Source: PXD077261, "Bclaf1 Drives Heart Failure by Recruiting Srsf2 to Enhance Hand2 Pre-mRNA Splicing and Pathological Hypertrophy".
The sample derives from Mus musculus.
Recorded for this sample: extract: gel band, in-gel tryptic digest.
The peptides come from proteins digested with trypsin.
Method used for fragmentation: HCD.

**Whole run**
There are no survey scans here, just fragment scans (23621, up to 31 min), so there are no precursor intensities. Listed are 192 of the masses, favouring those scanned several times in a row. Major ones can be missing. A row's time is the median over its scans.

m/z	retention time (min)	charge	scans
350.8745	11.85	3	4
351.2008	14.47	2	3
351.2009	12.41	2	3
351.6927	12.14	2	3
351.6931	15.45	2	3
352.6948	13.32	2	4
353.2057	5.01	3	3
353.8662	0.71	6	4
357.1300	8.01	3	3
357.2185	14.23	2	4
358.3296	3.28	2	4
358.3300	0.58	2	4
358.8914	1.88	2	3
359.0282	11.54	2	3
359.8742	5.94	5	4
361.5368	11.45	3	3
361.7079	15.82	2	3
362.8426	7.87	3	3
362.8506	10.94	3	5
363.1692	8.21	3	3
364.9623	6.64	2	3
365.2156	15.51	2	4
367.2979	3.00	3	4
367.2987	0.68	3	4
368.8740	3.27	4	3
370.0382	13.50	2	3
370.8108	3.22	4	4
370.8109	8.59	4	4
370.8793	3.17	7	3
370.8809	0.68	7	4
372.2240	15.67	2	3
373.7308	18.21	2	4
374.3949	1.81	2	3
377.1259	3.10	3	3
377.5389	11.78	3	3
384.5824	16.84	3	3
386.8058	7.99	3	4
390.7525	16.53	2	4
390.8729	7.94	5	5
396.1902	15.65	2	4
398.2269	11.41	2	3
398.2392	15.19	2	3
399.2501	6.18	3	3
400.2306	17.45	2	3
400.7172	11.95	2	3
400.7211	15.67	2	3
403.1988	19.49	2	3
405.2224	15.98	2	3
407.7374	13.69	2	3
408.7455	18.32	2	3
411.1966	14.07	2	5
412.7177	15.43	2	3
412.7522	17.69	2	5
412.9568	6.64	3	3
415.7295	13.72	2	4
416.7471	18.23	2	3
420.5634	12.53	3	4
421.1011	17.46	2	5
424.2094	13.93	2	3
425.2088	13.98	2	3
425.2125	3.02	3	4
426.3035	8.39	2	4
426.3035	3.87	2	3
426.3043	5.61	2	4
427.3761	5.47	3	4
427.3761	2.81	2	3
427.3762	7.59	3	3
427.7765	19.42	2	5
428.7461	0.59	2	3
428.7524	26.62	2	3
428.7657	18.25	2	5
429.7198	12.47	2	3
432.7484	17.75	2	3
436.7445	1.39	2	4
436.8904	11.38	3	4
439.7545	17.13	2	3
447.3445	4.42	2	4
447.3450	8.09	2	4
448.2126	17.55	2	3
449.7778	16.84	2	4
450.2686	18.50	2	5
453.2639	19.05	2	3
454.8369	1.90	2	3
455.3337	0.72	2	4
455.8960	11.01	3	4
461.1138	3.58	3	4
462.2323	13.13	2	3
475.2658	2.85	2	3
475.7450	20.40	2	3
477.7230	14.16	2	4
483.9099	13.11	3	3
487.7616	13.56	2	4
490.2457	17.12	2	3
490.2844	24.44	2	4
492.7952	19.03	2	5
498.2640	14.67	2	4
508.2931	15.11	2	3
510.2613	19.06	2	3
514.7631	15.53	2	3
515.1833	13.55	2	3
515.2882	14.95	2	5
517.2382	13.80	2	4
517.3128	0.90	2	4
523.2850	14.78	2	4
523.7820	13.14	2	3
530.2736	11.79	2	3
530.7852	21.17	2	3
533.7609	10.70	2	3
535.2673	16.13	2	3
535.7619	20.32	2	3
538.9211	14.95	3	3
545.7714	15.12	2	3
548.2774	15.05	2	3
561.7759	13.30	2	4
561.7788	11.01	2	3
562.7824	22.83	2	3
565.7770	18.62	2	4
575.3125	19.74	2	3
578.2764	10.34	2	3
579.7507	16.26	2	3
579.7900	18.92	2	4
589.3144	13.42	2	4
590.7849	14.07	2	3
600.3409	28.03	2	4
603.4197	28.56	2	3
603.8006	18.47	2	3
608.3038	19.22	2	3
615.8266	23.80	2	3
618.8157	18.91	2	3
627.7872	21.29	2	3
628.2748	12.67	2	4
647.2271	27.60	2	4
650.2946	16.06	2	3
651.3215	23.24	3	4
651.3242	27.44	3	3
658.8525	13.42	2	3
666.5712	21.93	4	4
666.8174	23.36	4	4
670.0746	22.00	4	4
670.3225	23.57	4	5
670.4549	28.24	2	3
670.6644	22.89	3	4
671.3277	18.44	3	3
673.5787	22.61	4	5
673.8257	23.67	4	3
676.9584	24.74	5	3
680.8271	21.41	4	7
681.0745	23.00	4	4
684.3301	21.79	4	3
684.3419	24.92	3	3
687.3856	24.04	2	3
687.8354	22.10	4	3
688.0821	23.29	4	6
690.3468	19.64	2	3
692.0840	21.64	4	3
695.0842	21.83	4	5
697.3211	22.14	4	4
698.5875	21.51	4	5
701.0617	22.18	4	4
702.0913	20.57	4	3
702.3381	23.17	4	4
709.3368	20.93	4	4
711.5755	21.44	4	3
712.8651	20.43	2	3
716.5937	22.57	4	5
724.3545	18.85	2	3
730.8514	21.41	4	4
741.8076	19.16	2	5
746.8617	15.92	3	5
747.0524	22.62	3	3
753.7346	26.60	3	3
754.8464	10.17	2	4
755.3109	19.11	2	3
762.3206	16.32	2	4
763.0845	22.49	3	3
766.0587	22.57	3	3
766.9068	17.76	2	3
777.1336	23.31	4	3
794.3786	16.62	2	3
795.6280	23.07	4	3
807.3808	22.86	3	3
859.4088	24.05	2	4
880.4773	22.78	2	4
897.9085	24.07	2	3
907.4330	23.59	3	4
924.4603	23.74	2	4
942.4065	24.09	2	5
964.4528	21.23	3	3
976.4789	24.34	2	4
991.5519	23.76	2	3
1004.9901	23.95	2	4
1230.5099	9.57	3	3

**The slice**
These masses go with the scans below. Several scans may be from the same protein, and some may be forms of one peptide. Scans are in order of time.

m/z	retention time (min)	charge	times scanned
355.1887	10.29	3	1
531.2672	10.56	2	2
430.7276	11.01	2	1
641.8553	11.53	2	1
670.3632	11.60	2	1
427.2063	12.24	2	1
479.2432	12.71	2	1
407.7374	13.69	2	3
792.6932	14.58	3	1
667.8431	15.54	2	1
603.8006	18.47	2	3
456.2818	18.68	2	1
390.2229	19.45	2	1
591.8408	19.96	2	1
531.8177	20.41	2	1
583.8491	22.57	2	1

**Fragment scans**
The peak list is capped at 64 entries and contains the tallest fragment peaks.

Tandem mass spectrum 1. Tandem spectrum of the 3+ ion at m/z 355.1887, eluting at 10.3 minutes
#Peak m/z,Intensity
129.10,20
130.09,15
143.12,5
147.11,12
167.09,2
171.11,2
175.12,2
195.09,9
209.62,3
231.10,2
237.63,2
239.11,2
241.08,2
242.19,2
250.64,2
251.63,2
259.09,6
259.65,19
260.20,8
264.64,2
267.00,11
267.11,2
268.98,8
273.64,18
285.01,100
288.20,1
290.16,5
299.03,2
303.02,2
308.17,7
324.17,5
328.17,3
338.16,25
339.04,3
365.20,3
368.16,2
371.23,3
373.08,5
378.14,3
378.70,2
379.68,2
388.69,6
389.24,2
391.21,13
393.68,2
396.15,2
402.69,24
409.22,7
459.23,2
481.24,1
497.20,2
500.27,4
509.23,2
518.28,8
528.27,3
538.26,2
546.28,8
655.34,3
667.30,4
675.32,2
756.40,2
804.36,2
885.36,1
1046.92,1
Candidate sequences:
#1 HGLTHEELK, 0.99
Annotated peaks: y(1) 147.11 | y(2) 260.20 | y(3) 389.24 | y(4) 518.28 | y(4)++ 259.65 | y(5) 655.34 | y(5)++ 328.17 | y(6) 756.40 | y(6)++ 378.70 | b(2) 195.09 | b(3) 308.17 | b(4) 409.22 | b(5) 546.28 | b(5)++ 273.64 | b(6) 675.32 | b(6)++ 338.16 | b(7) 804.36 | b(7)++ 402.69 | b(8)++ 459.23 | y(1)-H2O 129.10 | y(1)-NH3 130.09 | y(2)-H2O 242.19 | y(3)-H2O 371.23 | y(4)-H2O 500.27 | y(4)-H2O++ 250.64 | b(3)-H2O 290.16 | b(4)-H2O 391.21 | b(5)-H2O 528.27 | b(5)-H2O++ 264.64 | b(7)-H2O++ 393.68 | a(2) 167.09 | internal-GL-CO 143.12 | internal-GL 171.11 | internal-EE-CO 231.10 | internal-TH 239.11 | internal-EE-H2O 241.08 | internal-EE 259.09 | internal-HE 267.11 | internal-THE 368.16 | internal-HEE-H2O 378.14 | internal-HEE 396.15 | internal-LTHE 481.24 | internal-THEE 497.20 | internal-HEEL 509.23

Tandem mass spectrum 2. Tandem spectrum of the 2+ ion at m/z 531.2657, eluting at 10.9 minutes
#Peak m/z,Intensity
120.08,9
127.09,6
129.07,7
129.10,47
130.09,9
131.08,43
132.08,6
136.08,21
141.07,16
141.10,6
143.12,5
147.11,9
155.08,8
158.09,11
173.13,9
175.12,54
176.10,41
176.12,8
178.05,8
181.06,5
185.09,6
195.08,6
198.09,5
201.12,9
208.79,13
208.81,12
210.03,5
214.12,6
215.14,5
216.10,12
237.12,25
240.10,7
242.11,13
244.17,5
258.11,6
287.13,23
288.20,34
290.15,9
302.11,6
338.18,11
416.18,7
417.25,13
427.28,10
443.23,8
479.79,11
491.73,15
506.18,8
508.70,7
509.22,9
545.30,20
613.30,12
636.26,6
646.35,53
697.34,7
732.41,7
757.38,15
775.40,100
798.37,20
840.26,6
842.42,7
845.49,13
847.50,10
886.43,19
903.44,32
Candidate sequences:
#1 [Carbamidomethyl]-TQETQEIR, 0.90
Annotated peaks: y(1) 175.12 | y(2) 288.20 | y(3) 417.25 | y(4) 545.30 | y(5) 646.35 | y(6) 775.40 | y(7) 903.44 | b(2) 287.13 | b(3) 416.18 | y(1)-NH3 158.09 | y(6)-H2O 757.38 | y(7)-NH3 886.43 | y(7)-H2O++ 443.23 | a(1) 131.08

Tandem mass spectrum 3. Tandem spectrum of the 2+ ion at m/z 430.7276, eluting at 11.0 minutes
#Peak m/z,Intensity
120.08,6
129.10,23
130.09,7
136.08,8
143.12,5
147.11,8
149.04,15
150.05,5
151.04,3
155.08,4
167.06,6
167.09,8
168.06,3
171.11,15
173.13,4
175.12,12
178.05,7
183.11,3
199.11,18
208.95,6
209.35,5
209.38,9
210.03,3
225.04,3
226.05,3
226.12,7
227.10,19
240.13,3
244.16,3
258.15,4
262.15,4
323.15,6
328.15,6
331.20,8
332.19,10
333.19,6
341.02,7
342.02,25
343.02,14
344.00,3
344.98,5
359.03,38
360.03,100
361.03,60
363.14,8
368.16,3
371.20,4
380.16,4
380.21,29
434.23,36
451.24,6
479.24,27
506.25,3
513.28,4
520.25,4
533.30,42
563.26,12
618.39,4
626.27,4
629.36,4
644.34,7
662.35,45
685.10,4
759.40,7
Candidate sequences:
#1 TPEVTASR, 0.99
Annotated peaks: y(1) 175.12 | y(2) 262.15 | y(3) 333.19 | y(4) 434.23 | y(5) 533.30 | y(6) 662.35 | y(7) 759.40 | y(7)++ 380.21 | b(2) 199.11 | b(3) 328.15 | y(6)-H2O 644.34 | y(7)-H2O++ 371.20 | a(2) 171.11

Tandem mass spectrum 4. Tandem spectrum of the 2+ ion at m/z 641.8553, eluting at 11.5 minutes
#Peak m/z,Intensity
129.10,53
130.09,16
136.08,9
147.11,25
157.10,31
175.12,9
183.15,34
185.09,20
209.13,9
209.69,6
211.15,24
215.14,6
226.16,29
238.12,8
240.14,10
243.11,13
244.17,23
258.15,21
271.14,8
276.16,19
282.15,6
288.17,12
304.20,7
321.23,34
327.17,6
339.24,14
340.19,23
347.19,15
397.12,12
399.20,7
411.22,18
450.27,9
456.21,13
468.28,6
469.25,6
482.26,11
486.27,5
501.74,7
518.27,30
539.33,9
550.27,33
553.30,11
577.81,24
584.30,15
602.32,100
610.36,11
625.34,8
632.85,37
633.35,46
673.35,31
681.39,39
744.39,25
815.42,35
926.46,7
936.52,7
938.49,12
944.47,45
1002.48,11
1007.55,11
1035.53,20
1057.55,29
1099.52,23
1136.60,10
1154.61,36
Candidate sequences:
#1 KPLEAAAPGTAEK, 0.99
Annotated peaks: y(1) 147.11 | y(2) 276.16 | y(3) 347.19 | y(6) 602.32 | y(7) 673.35 | y(8) 744.39 | y(9) 815.42 | y(10) 944.47 | y(11) 1057.55 | y(12) 1154.61 | y(12)++ 577.81 | b(2) 226.16 | b(3) 339.24 | b(4) 468.28 | b(5) 539.33 | b(6) 610.36 | b(7) 681.39 | b(10) 936.52 | b(11) 1007.55 | b(12) 1136.60 | y(1)-H2O 129.10 | y(1)-NH3 130.09 | y(2)-H2O 258.15 | y(6)-H2O 584.30 | y(10)-H2O 926.46 | b(2)-NH3 209.13 | b(3)-H2O 321.23 | b(4)-H2O 450.27 | p-H2O++ 632.85 | p-NH3++ 633.35 | internal-PL-CO 183.15 | internal-PL 211.15 | internal-AAP 240.14 | internal-APGT 327.17 | internal-PLE 340.19 | internal-PLEA 411.22 | internal-PGTAE 456.21 | internal-PLEAA 482.26 | internal-PLEAAA 553.30

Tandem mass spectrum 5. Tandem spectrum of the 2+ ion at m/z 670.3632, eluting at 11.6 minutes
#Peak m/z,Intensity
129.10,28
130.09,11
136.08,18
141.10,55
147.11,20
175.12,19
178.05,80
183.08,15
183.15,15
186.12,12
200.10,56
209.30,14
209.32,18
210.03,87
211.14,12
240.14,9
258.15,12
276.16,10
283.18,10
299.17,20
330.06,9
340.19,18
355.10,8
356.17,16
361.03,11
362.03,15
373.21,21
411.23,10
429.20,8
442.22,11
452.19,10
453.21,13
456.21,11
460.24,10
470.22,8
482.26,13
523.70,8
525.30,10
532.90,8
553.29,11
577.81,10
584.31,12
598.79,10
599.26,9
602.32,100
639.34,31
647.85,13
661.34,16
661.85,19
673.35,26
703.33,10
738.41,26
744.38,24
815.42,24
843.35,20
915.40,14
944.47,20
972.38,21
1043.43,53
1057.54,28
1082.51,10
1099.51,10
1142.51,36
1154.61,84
Relative to scan 4, this peptide measures about 57.02 Da heavier. The peaks in common include scan 4's y(6), y(7), y(8), y(9), y(10), y(11), y(12) and y(12)++. Moved by the same mass: scan 4's b(2) to 283.18, b(4) to 525.30, b(7) to 738.41.
Candidate sequences:
#1 [Carbamidomethyl]-KPLEAAAPGTAEK, 0.60
#2 K[Carbamidomethyl]PLEAAAPGTAEK, 0.30
Annotated peaks for the first candidate: y(1) 147.11 | y(2) 276.16 | y(6) 602.32 | y(7) 673.35 | y(8) 744.38 | y(9) 815.42 | y(10) 944.47 | y(11) 1057.54 | y(12) 1154.61 | y(12)++ 577.81 | b(1) 186.12 | b(2) 283.18 | b(4) 525.30 | b(7) 738.41 | y(1)-H2O 129.10 | y(1)-NH3 130.09 | y(2)-H2O 258.15 | y(6)-H2O 584.31 | p-NH3++ 661.85 | internal-AAP 240.14 | internal-PLE 340.19 | internal-PGTAE 456.21 | internal-PLEAA 482.26 | internal-PLEAAA 553.29

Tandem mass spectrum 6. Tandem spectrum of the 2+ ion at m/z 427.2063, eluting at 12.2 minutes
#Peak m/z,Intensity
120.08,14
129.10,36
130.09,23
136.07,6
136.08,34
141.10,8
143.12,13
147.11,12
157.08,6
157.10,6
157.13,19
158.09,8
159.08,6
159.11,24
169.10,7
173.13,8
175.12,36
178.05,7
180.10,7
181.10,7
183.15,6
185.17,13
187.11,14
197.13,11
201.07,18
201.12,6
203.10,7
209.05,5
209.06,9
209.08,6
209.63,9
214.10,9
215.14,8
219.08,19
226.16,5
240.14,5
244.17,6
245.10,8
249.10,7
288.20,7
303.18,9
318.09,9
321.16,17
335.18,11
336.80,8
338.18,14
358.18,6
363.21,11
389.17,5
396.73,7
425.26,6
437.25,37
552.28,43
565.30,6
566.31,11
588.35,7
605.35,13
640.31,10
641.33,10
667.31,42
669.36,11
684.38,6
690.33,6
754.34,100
Candidate sequences:
#1 VSDDVYR, 0.99
Annotated peaks: y(1) 175.12 | y(2) 338.18 | y(3) 437.25 | y(4) 552.28 | y(5) 667.31 | y(6) 754.34 | b(2) 187.11 | y(1)-NH3 158.09 | y(2)-NH3 321.16 | b(2)-H2O 169.10 | a(2) 159.11 | internal-SDD 318.09 | imm. Y 136.08

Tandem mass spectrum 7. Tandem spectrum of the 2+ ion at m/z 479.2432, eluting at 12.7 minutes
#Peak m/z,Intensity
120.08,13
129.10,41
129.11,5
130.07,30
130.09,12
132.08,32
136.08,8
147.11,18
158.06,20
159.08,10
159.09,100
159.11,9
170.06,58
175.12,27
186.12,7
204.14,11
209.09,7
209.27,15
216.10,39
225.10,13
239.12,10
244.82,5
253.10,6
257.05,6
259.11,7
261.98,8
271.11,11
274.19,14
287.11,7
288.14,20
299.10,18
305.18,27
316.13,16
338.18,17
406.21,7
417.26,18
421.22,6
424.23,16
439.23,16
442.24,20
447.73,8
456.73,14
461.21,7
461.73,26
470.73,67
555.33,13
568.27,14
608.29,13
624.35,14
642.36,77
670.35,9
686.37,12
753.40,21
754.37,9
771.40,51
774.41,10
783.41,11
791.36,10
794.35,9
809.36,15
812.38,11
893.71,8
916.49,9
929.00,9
Candidate sequences:
#1 WESLHTGK, 0.99
Annotated peaks: y(1) 147.11 | y(2) 204.14 | y(3) 305.18 | y(4) 442.24 | y(5) 555.33 | y(6) 642.36 | y(7) 771.40 | b(2) 316.13 | y(1)-H2O 129.10 | y(1)-NH3 130.09 | y(2)-H2O 186.12 | y(4)-H2O 424.23 | y(6)-H2O 624.35 | y(7)-H2O 753.40 | y(7)-NH3 754.37 | a(2) 288.14 | p-NH3++ 470.73 | internal-TG 159.08 | internal-HT 239.12 | internal-SLH 338.18 | internal-SLHT 439.23 | imm. W 159.09

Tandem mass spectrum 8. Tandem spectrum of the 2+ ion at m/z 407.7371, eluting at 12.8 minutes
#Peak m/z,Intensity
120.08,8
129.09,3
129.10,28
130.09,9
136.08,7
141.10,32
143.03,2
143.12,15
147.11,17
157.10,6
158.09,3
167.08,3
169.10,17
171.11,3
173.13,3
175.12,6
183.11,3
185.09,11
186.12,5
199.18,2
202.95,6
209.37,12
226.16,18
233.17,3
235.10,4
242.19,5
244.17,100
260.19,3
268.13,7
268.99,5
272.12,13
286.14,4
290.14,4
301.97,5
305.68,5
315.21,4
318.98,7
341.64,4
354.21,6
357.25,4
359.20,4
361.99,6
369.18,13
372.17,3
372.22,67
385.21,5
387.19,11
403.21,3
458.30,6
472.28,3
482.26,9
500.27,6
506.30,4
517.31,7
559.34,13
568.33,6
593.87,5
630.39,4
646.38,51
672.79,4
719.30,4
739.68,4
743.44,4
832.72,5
Candidate sequences:
#1 APSTTIPK, 0.99
Annotated peaks: y(1) 147.11 | y(2) 244.17 | y(3) 357.25 | y(4) 458.30 | y(5) 559.34 | y(6) 646.38 | y(7) 743.44 | y(7)++ 372.22 | b(2) 169.10 | y(1)-H2O 129.10 | y(1)-NH3 130.09 | y(2)-H2O 226.16 | a(2) 141.10 | internal-PS-CO 157.10 | internal-PS-H2O 167.08 | internal-PS 185.09 | internal-STT-H2O 272.12 | internal-STT 290.14 | internal-PSTT 387.19 | internal-PSTTI 500.27

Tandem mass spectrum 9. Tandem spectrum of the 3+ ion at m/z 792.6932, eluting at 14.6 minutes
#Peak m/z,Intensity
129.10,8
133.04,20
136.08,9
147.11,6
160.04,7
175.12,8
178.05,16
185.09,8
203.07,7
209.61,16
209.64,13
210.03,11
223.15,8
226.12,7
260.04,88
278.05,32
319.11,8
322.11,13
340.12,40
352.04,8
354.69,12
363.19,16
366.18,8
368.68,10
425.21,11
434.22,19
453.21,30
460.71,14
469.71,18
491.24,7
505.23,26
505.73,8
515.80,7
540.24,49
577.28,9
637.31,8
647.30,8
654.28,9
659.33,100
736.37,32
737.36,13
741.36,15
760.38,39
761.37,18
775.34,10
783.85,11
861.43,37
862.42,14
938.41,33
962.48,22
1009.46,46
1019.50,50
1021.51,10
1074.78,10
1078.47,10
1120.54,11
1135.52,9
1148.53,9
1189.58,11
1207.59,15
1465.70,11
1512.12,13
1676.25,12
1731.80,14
Candidate sequences:
#1 DSHISPVSDAC[Carbamidomethyl]STGTTTPQASEK, 0.99
Annotated peaks: y(1) 147.11 | y(3) 363.19 | y(4) 434.22 | y(6) 659.33 | y(7) 760.38 | y(8) 861.43 | y(9) 962.48 | y(10) 1019.50 | y(11) 1120.54 | y(12) 1207.59 | b(2) 203.07 | b(3) 340.12 | b(4) 453.21 | b(5) 540.24 | b(7) 736.37 | b(7)++ 368.68 | b(9) 938.41 | b(9)++ 469.71 | b(10) 1009.46 | b(10)++ 505.23 | y(1)-H2O 129.10 | y(12)-H2O 1189.58 | b(3)-H2O 322.11 | b(9)-H2O++ 460.71 | a(4) 425.21 | internal-SP 185.09 | internal-PQ 226.12 | imm. C(cam) 133.04

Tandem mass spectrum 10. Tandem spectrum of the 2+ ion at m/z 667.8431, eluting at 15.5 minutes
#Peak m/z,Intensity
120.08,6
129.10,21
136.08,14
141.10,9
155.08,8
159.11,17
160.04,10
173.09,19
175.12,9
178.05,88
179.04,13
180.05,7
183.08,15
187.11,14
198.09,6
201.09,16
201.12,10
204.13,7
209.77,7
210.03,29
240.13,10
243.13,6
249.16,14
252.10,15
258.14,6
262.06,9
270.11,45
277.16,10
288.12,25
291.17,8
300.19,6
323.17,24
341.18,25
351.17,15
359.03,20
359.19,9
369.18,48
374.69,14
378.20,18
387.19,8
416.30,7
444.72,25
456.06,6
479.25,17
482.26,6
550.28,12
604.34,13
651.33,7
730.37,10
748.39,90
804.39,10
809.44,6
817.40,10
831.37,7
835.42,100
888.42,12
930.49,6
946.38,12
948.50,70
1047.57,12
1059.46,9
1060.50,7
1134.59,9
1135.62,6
Candidate sequences:
#1 EASVLSPTATSSGK, 0.99
Annotated peaks: y(2) 204.13 | y(3) 291.17 | y(4) 378.20 | y(5) 479.25 | y(6) 550.28 | y(7) 651.33 | y(8) 748.39 | y(8)++ 374.69 | y(9) 835.42 | y(10) 948.50 | y(11) 1047.57 | b(2) 201.09 | b(3) 288.12 | b(4) 387.19 | y(1)-H2O 129.10 | y(2)-NH3 187.11 | y(8)-H2O 730.37 | y(9)-H2O 817.40 | y(10)-H2O 930.49 | b(2)-H2O 183.08 | b(3)-H2O 270.11 | b(4)-H2O 369.18 | b(5)-H2O 482.26 | a(2) 173.09 | a(4) 359.19 | internal-LS 201.12 | internal-ASV-H2O 240.13 | internal-ASV 258.14 | internal-SVL 300.19

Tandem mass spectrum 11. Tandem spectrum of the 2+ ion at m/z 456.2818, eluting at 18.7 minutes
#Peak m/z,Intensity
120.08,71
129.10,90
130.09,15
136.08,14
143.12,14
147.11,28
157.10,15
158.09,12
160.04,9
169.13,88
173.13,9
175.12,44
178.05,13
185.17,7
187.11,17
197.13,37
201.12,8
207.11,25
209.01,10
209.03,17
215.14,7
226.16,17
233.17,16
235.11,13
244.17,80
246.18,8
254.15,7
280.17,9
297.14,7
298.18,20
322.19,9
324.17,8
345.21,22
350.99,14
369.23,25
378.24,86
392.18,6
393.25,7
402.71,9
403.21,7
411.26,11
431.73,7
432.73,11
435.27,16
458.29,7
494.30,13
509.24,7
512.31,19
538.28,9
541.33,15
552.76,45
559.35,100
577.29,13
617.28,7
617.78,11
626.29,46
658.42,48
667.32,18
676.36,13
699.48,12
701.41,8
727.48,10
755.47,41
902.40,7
Candidate sequences:
#1 GVPVTLTPK, 0.99
Annotated peaks: y(1) 147.11 | y(2) 244.17 | y(3) 345.21 | y(4) 458.29 | y(5) 559.35 | y(6) 658.42 | y(7) 755.47 | y(7)++ 378.24 | b(2) 157.10 | b(3) 254.15 | y(1)-NH3 130.09 | y(5)-H2O 541.33 | y(7)-H2O++ 369.23 | a(2) 129.10 | a(3) 226.16 | internal-VP-CO 169.13 | internal-VT-CO 173.13 | internal-VP 197.13 | internal-VT 201.12 | internal-TL 215.14 | internal-PVT-H2O 280.17 | internal-PVT 298.18 | internal-PVTL 411.26 | internal-PVTLT 512.31

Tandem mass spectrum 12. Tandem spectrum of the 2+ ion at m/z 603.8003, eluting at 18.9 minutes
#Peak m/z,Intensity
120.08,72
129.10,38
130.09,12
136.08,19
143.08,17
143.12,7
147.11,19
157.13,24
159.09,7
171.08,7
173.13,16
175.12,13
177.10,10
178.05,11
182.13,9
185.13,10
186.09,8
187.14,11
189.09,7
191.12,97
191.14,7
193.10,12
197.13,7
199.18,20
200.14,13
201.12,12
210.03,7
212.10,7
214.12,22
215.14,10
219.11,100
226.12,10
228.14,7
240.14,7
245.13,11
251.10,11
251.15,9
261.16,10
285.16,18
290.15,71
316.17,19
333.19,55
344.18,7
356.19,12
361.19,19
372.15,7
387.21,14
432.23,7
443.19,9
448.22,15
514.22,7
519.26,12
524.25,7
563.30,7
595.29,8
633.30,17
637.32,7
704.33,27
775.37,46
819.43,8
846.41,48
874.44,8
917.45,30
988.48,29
Candidate sequences:
#1 K[Acetyl]NFEWVADR, 0.40
Annotated peaks: y(1) 175.12 | y(2) 290.15 | y(3) 361.19 | y(6) 775.37 | b(2) 285.16 | b(3) 432.23 | b(6) 846.41 | b(7) 917.45 | a(1) 143.12 | p-NH3++ 595.29 | imm. F 120.08 | imm. W 159.09

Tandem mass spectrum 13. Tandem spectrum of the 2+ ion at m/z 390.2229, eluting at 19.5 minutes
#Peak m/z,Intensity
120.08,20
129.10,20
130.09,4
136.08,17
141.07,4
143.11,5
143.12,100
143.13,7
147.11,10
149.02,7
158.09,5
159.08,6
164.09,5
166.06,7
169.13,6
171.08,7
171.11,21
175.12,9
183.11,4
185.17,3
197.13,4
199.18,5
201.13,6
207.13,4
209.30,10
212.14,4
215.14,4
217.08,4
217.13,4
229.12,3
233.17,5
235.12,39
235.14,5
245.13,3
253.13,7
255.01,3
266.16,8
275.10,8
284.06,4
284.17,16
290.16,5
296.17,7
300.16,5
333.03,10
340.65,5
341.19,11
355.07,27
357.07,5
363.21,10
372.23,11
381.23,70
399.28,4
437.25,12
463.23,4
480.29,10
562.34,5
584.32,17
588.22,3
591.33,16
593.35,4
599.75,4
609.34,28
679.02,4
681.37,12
Candidate sequences:
#1 GIEVPHK, 0.99
Annotated peaks: y(1) 147.11 | y(2) 284.17 | y(3) 381.23 | y(4) 480.29 | y(5) 609.34 | b(2) 171.11 | b(3) 300.16 | y(1)-H2O 129.10 | y(1)-NH3 130.09 | y(2)-H2O 266.16 | y(3)-H2O 363.21 | y(5)-H2O 591.33 | y(5)-H2O++ 296.17 | a(2) 143.12 | internal-VP-CO 169.13 | internal-VP 197.13 | internal-EV-CO 201.13 | internal-PH-CO 207.13 | internal-EV 229.12 | internal-PH 235.12 | internal-EVPH 463.23

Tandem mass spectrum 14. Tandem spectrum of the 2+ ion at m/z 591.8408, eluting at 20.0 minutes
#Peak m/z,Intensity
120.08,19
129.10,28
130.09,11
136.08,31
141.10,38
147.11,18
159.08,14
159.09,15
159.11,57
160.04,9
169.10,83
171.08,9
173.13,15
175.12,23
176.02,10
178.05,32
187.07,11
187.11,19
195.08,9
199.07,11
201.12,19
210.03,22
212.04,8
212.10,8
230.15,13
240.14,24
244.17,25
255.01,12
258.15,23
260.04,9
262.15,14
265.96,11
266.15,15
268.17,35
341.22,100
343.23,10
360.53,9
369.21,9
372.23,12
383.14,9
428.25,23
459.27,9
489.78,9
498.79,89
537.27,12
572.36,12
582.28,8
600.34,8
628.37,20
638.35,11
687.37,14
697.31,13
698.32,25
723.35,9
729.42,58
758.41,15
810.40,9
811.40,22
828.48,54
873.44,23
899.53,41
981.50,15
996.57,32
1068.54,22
Candidate sequences:
#1 SVPAVTSLSPPK, 0.99
Annotated peaks: y(1) 147.11 | y(2) 244.17 | y(3) 341.22 | y(4) 428.25 | y(6) 628.37 | y(7) 729.42 | y(8) 828.48 | y(9) 899.53 | y(10) 996.57 | y(10)++ 498.79 | b(2) 187.11 | y(1)-H2O 129.10 | y(1)-NH3 130.09 | y(10)-H2O++ 489.78 | b(2)-H2O 169.10 | b(3)-H2O 266.15 | a(2) 159.11 | internal-VT-CO 173.13 | internal-VT 201.12 | internal-VPA 268.17 | internal-PAVT 369.21

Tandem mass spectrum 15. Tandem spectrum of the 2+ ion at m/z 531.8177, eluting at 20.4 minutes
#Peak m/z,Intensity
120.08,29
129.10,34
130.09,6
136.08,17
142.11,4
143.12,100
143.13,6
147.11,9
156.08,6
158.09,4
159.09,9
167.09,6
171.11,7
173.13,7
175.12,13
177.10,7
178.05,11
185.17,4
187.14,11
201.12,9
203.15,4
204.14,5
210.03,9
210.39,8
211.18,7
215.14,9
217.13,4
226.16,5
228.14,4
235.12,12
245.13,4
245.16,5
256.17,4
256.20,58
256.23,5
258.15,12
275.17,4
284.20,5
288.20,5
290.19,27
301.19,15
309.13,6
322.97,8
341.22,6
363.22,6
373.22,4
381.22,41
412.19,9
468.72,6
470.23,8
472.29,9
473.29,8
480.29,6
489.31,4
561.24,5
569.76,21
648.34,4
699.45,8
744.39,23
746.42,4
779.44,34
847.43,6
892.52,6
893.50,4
Against scan 13, this peptide measures about 283.19 Da heavier. Shared peaks include scan 13's y(1), y(3) and y(4).
Candidate sequences:
#1 [Carbamidomethyl]-LIGIEVPHK, 0.90
Annotated peaks: y(1) 147.11 | y(3) 381.22 | y(4) 480.29 | y(7) 779.44 | b(1) 171.11 | b(2) 284.20 | b(3) 341.22 | y(1)-H2O 129.10 | y(1)-NH3 130.09 | y(3)-H2O 363.22 | a(1) 143.12 | a(2) 256.20

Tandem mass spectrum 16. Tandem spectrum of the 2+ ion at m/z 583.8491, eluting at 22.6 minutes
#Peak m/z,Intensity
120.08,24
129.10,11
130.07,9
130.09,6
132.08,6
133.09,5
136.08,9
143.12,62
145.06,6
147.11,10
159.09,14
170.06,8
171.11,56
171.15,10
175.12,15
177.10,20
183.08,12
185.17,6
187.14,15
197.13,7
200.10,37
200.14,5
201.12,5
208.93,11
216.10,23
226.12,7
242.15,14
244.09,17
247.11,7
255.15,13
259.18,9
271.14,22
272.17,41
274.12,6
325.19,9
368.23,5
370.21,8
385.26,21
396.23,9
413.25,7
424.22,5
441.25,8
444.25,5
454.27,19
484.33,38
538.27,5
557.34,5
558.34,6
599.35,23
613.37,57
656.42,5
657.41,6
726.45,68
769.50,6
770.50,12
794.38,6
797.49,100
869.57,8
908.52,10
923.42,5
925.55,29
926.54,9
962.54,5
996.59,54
Candidate sequences:
#1 AVAQALEVIPR, 0.99
Annotated peaks: y(1) 175.12 | y(2) 272.17 | y(3) 385.26 | y(4) 484.33 | y(5) 613.37 | y(6) 726.45 | y(7) 797.49 | y(8) 925.55 | y(9) 996.59 | b(2) 171.11 | b(3) 242.15 | b(4) 370.21 | b(5) 441.25 | y(2)-NH3 255.15 | y(3)-NH3 368.23 | y(8)-NH3 908.52 | y(8)-H2O++ 454.27 | b(5)-NH3 424.22 | a(2) 143.12 | internal-AQ 200.10 | internal-AQA 271.14

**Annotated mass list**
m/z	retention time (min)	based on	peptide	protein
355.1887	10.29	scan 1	HGLTHEELK	Thrap3
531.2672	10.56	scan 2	[Carbamidomethyl]-TQETQEIR	-
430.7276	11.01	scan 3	TPEVTASR	Naca
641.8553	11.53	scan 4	KPLEAAAPGTAEK	Serpinh1
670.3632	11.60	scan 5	[Carbamidomethyl]-KPLEAAAPGTAEK (site uncertain)	Serpinh1
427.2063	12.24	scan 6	VSDDVYR	Crat
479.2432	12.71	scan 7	WESLHTGK	Thrap3
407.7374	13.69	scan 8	APSTTIPK	Naca
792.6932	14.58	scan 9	DSHISPVSDAC[Carbamidomethyl]STGTTTPQASEK	Naca
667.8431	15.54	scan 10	EASVLSPTATSSGK	Naca
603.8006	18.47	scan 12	K[Acetyl]NFEWVADR (only a guess)	Paics, if the peptide is right
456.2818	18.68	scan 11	GVPVTLTPK	Naca
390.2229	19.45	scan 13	GIEVPHK	Srl
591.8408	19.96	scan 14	SVPAVTSLSPPK	Naca
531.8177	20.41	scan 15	[Carbamidomethyl]-LIGIEVPHK	Srl
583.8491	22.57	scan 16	AVAQALEVIPR	Cct3

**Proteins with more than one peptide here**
- Scans 1 and 7: 2 peptides of Thyroid hormone receptor-associated protein 3 (Thrap3, Q569Z6). These scans cover residues 469-476 and 686-694 of its 951 residues.
- Scans 3, 8, 9, 10, 11 and 14: 6 peptides of Nascent polypeptide-associated complex subunit alpha, muscle-specific form (Naca, P70670). These scans cover residues 794-801, 843-854, 1265-1273, 1625-1632 and 1739-1775 of its 2187 residues.
- Scans 13 and 15: 2 peptides of Sarcalumenin (Srl, Q7TQ48). These scans cover residues 172-180 of its 472 residues.